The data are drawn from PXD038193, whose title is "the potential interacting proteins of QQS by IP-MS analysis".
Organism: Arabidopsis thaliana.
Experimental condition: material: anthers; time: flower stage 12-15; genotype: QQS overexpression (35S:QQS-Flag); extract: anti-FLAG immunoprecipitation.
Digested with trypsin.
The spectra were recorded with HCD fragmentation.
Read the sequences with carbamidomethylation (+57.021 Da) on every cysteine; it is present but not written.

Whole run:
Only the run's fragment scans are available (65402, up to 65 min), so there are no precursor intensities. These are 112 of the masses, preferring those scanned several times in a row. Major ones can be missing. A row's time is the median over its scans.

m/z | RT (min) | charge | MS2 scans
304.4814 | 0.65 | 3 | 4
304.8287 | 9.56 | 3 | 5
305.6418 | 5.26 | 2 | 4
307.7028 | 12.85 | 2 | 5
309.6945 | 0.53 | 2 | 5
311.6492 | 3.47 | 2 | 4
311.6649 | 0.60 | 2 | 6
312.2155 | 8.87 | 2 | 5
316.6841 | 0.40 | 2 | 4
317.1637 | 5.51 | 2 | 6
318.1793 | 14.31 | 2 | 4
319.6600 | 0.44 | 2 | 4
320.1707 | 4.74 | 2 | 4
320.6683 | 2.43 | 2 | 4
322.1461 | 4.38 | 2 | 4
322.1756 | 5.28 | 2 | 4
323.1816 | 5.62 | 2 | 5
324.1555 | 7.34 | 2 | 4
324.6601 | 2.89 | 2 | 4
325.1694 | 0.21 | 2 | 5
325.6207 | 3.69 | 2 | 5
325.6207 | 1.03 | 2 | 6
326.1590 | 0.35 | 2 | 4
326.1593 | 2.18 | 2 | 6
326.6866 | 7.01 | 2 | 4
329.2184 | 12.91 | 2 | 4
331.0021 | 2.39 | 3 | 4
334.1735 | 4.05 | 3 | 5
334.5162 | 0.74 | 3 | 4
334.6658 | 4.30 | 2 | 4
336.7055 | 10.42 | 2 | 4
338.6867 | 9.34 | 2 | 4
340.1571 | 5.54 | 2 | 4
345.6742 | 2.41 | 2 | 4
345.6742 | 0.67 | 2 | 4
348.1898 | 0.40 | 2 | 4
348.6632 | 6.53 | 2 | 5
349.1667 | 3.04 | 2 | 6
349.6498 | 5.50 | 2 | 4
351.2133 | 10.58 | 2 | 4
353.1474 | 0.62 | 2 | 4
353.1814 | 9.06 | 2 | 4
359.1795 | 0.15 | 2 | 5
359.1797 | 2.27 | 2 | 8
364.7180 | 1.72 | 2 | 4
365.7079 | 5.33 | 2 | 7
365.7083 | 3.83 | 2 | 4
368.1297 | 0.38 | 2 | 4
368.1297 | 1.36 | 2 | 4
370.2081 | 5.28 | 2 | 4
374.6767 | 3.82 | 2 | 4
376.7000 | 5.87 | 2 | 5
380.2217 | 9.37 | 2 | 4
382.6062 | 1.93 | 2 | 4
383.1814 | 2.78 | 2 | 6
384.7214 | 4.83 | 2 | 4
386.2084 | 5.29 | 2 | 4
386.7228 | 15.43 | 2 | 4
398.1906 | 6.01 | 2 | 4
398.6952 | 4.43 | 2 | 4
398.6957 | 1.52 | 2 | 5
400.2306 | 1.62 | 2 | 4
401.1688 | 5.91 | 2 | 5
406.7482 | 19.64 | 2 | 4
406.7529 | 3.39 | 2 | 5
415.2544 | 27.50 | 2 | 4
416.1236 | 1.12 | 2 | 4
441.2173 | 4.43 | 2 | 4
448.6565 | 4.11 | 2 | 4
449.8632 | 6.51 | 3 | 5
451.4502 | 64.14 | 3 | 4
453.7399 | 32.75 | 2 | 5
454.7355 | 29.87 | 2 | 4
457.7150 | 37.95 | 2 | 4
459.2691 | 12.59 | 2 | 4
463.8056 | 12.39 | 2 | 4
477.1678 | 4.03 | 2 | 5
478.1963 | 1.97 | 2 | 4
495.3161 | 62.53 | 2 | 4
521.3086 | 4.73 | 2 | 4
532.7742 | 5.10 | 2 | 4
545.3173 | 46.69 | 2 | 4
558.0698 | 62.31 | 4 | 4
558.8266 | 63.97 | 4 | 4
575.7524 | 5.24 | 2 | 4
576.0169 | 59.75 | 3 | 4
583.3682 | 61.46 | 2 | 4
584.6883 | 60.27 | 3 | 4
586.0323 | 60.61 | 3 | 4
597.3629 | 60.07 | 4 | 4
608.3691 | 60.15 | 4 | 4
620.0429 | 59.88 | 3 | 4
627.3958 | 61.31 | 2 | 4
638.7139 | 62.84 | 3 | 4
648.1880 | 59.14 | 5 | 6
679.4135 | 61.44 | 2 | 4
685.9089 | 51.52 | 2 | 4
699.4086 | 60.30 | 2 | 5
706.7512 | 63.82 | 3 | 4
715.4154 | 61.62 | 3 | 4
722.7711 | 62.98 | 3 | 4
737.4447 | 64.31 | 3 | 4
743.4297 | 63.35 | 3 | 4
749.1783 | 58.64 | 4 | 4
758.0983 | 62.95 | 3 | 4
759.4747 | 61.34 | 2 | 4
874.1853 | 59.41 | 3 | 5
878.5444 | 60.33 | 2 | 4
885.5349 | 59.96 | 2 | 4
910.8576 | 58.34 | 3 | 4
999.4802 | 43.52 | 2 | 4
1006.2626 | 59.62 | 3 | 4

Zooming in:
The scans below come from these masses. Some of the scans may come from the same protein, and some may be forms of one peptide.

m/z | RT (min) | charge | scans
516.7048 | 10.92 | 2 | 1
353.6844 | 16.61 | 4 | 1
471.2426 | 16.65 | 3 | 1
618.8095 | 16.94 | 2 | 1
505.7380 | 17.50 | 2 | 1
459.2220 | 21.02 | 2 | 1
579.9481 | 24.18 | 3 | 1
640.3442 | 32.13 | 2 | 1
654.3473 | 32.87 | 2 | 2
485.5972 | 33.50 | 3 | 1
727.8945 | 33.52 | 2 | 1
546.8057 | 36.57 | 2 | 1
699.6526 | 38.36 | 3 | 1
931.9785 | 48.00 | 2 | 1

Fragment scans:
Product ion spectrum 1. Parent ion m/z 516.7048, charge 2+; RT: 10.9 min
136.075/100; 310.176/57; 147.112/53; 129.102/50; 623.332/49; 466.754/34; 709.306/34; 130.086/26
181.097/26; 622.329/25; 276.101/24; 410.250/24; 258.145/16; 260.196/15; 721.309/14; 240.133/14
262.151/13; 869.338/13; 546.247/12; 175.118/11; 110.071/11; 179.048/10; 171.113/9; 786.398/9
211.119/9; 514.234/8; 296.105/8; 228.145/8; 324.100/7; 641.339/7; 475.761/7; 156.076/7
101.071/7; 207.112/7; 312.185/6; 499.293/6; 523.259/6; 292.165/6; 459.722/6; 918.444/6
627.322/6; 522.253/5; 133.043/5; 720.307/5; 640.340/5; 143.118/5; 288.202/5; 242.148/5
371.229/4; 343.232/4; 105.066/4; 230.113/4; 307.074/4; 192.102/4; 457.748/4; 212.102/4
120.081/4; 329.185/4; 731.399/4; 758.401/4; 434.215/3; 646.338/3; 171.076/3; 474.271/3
Best candidate: YCYNRPC
ID confidence: medium, 75%
Could also be: something else (very low, 25%)
Ion assignments:
136.08  imm. Y
709.31  y5
276.10  y2
869.34  y6
546.25  y4
179.05  y1
296.11  a2
324.10  b2
133.04  imm. C(cam)
434.22  YNR internal

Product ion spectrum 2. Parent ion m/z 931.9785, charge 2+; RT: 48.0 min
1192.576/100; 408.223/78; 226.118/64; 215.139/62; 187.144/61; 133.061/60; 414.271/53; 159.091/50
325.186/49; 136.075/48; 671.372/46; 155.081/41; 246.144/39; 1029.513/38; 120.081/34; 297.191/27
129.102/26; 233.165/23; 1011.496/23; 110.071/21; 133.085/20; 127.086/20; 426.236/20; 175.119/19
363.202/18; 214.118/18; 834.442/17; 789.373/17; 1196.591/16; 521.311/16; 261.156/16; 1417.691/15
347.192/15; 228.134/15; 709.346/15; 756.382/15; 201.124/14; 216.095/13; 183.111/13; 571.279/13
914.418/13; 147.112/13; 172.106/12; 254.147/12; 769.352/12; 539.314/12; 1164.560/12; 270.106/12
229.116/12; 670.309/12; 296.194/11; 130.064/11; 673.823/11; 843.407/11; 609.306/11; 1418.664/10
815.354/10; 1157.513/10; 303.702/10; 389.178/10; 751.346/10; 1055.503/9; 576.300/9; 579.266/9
Best candidate: FLPNHFSSVYPGAVTIN
ID confidence: high, 99%
Ion assignments:
1192.58  b10
226.12  PGA internal
133.06  y1
325.19  LPN internal
136.08  imm. Y
671.37  y7
246.14  y2
1029.51  b9
120.08  imm. F
233.17  a2
1011.50  b9-H2O
110.07  imm. H
426.24  PGAVT internal
834.44  y8
261.16  b2
1417.69  b13
347.19  y3
228.13  y2-H2O
709.35  b13++
756.38  b6
539.31  PGAVTI internal
229.12  y2-NH3
673.82  b12++
843.41  b7
389.18  YPGA internal

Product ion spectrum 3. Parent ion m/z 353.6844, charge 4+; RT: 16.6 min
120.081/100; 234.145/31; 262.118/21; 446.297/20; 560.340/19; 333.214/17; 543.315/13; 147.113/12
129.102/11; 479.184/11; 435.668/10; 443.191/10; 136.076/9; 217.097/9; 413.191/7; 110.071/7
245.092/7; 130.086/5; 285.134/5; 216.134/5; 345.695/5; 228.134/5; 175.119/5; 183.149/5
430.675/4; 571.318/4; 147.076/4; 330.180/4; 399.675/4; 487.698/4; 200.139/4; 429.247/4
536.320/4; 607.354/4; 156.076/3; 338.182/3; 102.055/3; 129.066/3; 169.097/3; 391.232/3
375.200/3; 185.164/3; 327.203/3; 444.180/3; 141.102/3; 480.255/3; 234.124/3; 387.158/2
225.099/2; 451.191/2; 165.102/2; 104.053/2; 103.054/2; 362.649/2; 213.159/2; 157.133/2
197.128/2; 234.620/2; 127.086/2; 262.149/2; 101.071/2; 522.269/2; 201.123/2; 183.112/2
Best candidate: FHQMSPISHISK
ID confidence: high, 99%
Ion assignments:
120.08  imm. F
234.15  y2
147.11  y1
129.10  y1-H2O
413.19  b3
110.07  imm. H
130.09  y1-NH3
285.13  b2
216.13  y2-H2O
571.32  y5
338.18  ISH internal
391.23  y7++
104.05  imm. M
101.07  imm. Q

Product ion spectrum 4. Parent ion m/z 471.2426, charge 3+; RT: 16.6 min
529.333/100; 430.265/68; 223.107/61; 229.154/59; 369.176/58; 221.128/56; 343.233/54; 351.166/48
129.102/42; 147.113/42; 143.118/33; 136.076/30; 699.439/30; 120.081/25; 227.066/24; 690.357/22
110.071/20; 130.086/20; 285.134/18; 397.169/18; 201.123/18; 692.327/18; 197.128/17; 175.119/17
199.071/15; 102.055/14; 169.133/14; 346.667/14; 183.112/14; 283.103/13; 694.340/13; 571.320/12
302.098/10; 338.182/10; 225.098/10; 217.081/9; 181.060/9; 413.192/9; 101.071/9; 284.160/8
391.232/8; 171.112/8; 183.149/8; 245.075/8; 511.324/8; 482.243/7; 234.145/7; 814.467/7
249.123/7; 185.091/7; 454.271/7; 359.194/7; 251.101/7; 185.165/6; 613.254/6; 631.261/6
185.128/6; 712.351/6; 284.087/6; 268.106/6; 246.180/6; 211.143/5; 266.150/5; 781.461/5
The same neutral mass as scan 3, in a different charge state and at about the same time. Shared peaks include that scan's b2, b3, y1, y2, y5 and y7++.
Best candidate: FHQMSPISHISK
ID confidence: fairly high, 90%
Ion assignments:
129.10  y1-H2O
147.11  y1
120.08  imm. F
110.07  imm. H
130.09  y1-NH3
285.13  b2
571.32  y5
413.19  b3
101.07  imm. Q
391.23  y7++
234.15  y2
613.25  b5-H2O
631.26  b5
781.46  y7

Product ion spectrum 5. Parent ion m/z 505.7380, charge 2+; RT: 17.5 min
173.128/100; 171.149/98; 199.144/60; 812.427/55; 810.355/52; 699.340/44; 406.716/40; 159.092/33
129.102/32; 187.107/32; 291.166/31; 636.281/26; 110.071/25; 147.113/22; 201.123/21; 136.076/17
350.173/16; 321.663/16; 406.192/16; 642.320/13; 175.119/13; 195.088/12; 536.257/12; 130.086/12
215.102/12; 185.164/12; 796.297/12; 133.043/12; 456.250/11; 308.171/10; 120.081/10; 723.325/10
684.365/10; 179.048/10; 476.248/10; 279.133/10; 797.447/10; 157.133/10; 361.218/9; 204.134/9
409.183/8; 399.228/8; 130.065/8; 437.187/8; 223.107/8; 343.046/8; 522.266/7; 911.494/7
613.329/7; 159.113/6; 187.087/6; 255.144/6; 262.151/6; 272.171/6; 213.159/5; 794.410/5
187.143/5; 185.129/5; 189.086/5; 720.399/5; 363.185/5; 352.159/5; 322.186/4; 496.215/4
Best candidate: SISSGFCPR
ID confidence: high, 99%
Ion assignments:
173.13  a2
810.36  y7
201.12  b2
175.12  y1
133.04  imm. C(cam)
120.08  imm. F
723.33  y6
255.14  y2-NH3
272.17  y2
Likely interfering peptide: GHNGAVWCCDVSR (3+), giving b2 195.09, y2 262.15, y3 361.22, b5 437.19, y4 476.25, b6 536.26, y5 636.28

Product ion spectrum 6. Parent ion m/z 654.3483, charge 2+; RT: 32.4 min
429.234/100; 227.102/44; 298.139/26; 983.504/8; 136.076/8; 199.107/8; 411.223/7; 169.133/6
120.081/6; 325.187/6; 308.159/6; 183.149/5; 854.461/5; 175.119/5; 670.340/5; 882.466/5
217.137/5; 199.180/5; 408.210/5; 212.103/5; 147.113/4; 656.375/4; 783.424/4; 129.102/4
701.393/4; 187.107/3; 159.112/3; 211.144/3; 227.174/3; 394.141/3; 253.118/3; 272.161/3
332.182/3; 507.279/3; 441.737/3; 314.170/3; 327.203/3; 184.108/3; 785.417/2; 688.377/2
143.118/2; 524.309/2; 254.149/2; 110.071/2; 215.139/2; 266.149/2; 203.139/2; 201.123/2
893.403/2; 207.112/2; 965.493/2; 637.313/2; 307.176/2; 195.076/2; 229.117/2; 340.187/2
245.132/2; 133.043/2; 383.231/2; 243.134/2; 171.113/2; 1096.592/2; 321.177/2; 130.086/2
Best candidate: NPIEAIYVSSSK
ID confidence: high, 99%
Ion assignments:
983.50  y9
136.08  imm. Y
411.22  PIEA internal
325.19  b3
308.16  b3-NH3
854.46  y8
670.34  y6
882.47  b8-H2O
408.21  y4
212.10  b2
147.11  y1
783.42  y7
129.10  y1-H2O
507.28  y5
314.17  IEA internal
184.11  a2
524.31  PIEAI internal
965.49  y9-H2O
307.18  b3-H2O
195.08  b2-NH3
340.19  PIE internal
1096.59  y10
321.18  y3
130.09  y1-NH3

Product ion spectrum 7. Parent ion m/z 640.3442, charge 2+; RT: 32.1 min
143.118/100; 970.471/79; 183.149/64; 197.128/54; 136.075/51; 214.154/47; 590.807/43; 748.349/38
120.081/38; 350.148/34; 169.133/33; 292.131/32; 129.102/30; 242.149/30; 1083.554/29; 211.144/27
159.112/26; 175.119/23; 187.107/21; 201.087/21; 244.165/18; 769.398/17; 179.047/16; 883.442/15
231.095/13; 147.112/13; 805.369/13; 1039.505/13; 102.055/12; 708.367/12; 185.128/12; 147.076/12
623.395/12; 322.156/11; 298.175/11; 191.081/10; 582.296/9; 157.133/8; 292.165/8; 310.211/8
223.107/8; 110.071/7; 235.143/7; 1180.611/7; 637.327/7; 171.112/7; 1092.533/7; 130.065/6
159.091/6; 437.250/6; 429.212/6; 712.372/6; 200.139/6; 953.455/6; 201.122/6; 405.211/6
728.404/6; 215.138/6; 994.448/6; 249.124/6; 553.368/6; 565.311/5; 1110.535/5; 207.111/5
Best candidate: VPISNGFQYVR
ID confidence: high, 99%
Ion assignments:
970.47  y8
197.13  b2
136.08  imm. Y
590.81  y10++
120.08  imm. F
169.13  a2
1083.55  y9
175.12  y1
769.40  y6
883.44  y7
298.18  PIS internal
582.30  y10-NH3++
310.21  b3
1180.61  y10
437.25  y3
712.37  y5
953.46  y8-NH3
565.31  y4

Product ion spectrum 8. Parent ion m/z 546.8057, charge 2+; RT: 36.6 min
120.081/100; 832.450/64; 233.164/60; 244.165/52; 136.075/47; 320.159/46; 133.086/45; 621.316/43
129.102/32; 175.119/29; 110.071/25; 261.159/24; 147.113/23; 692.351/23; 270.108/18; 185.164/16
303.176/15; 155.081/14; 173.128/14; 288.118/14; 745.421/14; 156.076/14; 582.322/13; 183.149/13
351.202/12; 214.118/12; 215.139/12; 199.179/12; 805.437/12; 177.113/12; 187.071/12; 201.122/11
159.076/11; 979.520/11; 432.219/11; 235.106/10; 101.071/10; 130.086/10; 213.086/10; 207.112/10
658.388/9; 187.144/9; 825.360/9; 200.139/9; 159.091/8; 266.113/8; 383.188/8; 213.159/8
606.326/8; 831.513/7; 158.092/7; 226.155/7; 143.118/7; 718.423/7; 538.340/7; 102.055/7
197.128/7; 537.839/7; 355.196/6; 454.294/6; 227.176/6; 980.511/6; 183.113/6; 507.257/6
Best candidate: LFSSIIEAGR
ID confidence: high, 99%
Ion assignments:
120.08  imm. F
832.45  y8
233.16  a2
175.12  y1
261.16  b2
303.18  y3
745.42  y7
979.52  y9
432.22  y4
658.39  y6
158.09  y1-NH3
102.06  imm. E

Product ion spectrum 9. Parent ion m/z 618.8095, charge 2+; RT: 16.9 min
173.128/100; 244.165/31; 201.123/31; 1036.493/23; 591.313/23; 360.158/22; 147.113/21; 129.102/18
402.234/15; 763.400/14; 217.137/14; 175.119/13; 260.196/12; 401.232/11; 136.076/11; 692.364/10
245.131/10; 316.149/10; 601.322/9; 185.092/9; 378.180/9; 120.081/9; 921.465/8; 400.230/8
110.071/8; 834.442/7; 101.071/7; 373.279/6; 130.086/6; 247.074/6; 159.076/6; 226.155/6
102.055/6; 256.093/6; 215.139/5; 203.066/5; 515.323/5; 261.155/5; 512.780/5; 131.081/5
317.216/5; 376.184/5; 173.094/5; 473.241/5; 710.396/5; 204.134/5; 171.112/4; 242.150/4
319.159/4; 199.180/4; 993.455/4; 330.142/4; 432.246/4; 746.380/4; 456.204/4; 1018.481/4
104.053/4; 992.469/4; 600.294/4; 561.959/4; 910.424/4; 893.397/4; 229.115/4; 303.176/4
Best candidate: SIDSAATPSYPK
ID confidence: high, 99%
Ion assignments:
173.13  a2
244.17  y2
201.12  b2
1036.49  y10
591.31  y5
147.11  y1
129.10  y1-H2O
763.40  y7
136.08  imm. Y
692.36  y6
316.15  b3
185.09  PS internal
921.47  y9
130.09  y1-NH3
159.08  SA internal
226.16  y2-H2O
203.07  DS internal
131.08  SA-CO internal
173.09  AT internal
993.46  b10
456.20  b5-H2O
1018.48  y10-H2O

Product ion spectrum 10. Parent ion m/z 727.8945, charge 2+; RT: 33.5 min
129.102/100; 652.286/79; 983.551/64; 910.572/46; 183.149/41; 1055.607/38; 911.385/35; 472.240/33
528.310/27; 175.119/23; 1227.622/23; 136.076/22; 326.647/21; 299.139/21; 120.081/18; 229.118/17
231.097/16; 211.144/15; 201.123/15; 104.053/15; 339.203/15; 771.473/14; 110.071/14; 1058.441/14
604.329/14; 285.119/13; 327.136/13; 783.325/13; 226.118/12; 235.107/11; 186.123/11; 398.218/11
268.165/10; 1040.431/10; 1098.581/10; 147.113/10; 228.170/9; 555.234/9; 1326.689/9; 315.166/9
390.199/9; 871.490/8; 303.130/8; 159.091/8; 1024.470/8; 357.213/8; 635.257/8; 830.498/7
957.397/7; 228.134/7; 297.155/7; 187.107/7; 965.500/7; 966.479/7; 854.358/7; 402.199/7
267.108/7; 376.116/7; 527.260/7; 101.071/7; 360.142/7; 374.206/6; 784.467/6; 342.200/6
Best candidate: KVEDPDLLEQIR
ID confidence: high, 99%
Ion assignments:
983.55  y8
472.24  b4
175.12  y1
1227.62  y10
211.14  b2-NH3
339.20  b3-H2O
771.47  y6
1098.58  y9
228.17  b2
1326.69  y11
390.20  b7-H2O++
357.21  b3
101.07  imm. Q
342.20  DLL internal

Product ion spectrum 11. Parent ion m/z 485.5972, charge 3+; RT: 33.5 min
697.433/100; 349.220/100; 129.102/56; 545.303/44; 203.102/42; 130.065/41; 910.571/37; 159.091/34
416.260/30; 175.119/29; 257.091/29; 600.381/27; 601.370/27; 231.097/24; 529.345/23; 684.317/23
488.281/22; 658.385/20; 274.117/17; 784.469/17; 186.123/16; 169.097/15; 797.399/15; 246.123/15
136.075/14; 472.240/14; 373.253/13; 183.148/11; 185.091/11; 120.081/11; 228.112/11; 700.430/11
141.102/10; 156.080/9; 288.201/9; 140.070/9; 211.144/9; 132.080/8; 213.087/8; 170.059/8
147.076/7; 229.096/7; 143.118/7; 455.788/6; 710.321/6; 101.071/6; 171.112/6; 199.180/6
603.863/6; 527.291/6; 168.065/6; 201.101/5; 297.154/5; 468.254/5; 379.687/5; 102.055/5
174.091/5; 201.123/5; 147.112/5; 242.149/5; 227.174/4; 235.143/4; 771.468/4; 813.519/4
Same neutral mass as scan 10, at another charge and at about the same time. Shared peaks include that scan's b4, y1 and y6.
Best candidate: KVEDPDLLEQIR
ID confidence: fairly high, 90%
Ion assignments:
545.30  y4
416.26  y3
175.12  y1
684.32  b6
658.39  y5
797.40  b7
472.24  b4
228.11  b4-NH3++
288.20  y2
211.14  b2-NH3
101.07  imm. Q
527.29  y4-H2O
102.06  imm. E
771.47  y6
Likely interfering peptide: TEEGKPLVLDVVR (3+), giving b2 231.10, y3 373.25, y4 488.28, y6 700.43, y7 813.52, y8 910.57

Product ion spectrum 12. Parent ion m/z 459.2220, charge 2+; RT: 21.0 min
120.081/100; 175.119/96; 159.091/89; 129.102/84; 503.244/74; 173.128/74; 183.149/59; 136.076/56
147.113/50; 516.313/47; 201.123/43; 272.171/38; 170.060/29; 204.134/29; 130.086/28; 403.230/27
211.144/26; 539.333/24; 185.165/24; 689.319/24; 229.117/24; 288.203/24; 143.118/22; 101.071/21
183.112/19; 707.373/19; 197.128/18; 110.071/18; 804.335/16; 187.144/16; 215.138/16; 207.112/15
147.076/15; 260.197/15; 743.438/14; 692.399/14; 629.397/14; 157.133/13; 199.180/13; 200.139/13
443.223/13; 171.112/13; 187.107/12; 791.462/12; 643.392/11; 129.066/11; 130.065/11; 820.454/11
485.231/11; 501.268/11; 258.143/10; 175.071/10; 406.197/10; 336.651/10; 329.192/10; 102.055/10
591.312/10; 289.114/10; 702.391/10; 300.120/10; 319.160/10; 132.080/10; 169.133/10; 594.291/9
Best candidate: IDWPSDGK
ID confidence: high, 99%
Ion assignments:
159.09  imm. W
129.10  y1-H2O
503.24  y5
147.11  y1
201.12  a2
204.13  y2
130.09  y1-NH3
689.32  y6
229.12  b2
187.11  y2-NH3
485.23  y5-H2O
336.65  y6-NH3++
300.12  PSD internal
319.16  y3

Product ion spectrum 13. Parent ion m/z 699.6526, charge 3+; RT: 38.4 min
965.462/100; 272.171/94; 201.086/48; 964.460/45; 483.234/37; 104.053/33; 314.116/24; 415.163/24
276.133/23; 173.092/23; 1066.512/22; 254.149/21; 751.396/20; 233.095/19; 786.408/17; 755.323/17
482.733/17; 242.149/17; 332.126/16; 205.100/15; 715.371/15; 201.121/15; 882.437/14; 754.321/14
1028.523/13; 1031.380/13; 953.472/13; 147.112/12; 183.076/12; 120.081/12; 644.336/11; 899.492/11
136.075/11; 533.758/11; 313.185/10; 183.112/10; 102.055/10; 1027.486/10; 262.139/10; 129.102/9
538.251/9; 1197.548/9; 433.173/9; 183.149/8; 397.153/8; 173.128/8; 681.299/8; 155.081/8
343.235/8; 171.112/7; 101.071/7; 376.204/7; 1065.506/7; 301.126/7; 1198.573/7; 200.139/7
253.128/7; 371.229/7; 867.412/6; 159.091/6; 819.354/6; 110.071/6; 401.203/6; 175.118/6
Best candidate: YHPECSEQLAMGETFGIK
ID confidence: fairly high, 90%
Ion assignments:
104.05  imm. M
751.40  y7
882.44  y8
1031.38  b8
953.47  y9
147.11  y1
120.08  imm. F
136.08  imm. Y
102.06  imm. E
129.10  y1-H2O
101.07  imm. Q
376.20  y7++
301.13  b2
110.07  imm. H
Likely interfering peptide: EAMTPLSEFEDK (2+), giving b2 201.09, y2 262.14, b3 332.13, b4 433.17, y4 538.25, y6 754.32, y7 867.41, y8 964.46, y9 1065.51

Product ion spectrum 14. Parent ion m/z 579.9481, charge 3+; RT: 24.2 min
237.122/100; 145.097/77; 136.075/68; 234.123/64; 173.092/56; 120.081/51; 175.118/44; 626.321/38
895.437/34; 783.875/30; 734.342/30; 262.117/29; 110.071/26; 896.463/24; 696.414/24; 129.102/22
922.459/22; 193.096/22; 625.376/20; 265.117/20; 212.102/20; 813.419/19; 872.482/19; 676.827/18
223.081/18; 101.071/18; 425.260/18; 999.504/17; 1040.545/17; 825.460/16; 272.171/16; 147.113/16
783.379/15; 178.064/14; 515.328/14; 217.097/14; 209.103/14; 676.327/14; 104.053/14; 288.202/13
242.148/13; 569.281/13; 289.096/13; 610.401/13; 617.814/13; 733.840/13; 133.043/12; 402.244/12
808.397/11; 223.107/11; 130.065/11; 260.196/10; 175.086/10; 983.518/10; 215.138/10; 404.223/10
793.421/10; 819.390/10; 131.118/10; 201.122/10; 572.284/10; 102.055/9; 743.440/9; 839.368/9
Best candidate: TAVDSGAHWATESLHR
ID confidence: fairly high, 90%
Ion assignments:
145.10  a2
173.09  b2
175.12  y1
110.07  imm. H
813.42  y7
676.83  y12++ 13C
425.26  y3
999.50  y8
783.38  y14++
676.33  y12++
733.84  y13++
102.06  imm. E

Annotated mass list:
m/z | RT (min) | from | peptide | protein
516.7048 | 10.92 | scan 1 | YCYNRPC (uncertain) | AARE, if the peptide is right
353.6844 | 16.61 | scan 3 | FHQMSPISHISK | AARE
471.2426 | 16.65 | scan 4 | FHQMSPISHISK | AARE
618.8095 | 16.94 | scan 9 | SIDSAATPSYPK | ACR12
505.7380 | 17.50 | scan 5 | SISSGFCPR | AARE
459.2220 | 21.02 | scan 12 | IDWPSDGK | AARE
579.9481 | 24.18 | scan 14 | TAVDSGAHWATESLHR | AARE
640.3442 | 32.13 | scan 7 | VPISNGFQYVR | AARE
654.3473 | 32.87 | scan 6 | NPIEAIYVSSSK | AARE
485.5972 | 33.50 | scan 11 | KVEDPDLLEQIR | ACR12
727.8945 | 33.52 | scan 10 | KVEDPDLLEQIR | ACR12
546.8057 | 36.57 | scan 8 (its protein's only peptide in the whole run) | LFSSIIEAGR | ELP5 (rests on one peptide)
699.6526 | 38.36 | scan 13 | YHPECSEQLAMGETFGIK | ACR12
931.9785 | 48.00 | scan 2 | FLPNHFSSVYPGAVTIN | Aluminum induced protein with YGL and LRDR motifs (Q9LIL3)

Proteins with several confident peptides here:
- Scans 3, 4, 5, 6, 7, 12 and 14: 6 peptides of Acylamino-acid-releasing enzyme (AARE, Q84LM4). These scans cover residues 308-316, 331-354, 512-523, 683-694 and 710-720 of its 764 residues. Scan 1 may belong here too.
- Scans 9, 10, 11 and 13: 3 peptides of ACT domain-containing protein ACR12 (ACR12, Q9LZ23). These scans cover residues 73-84, 161-172 and 182-199 of its 301 residues.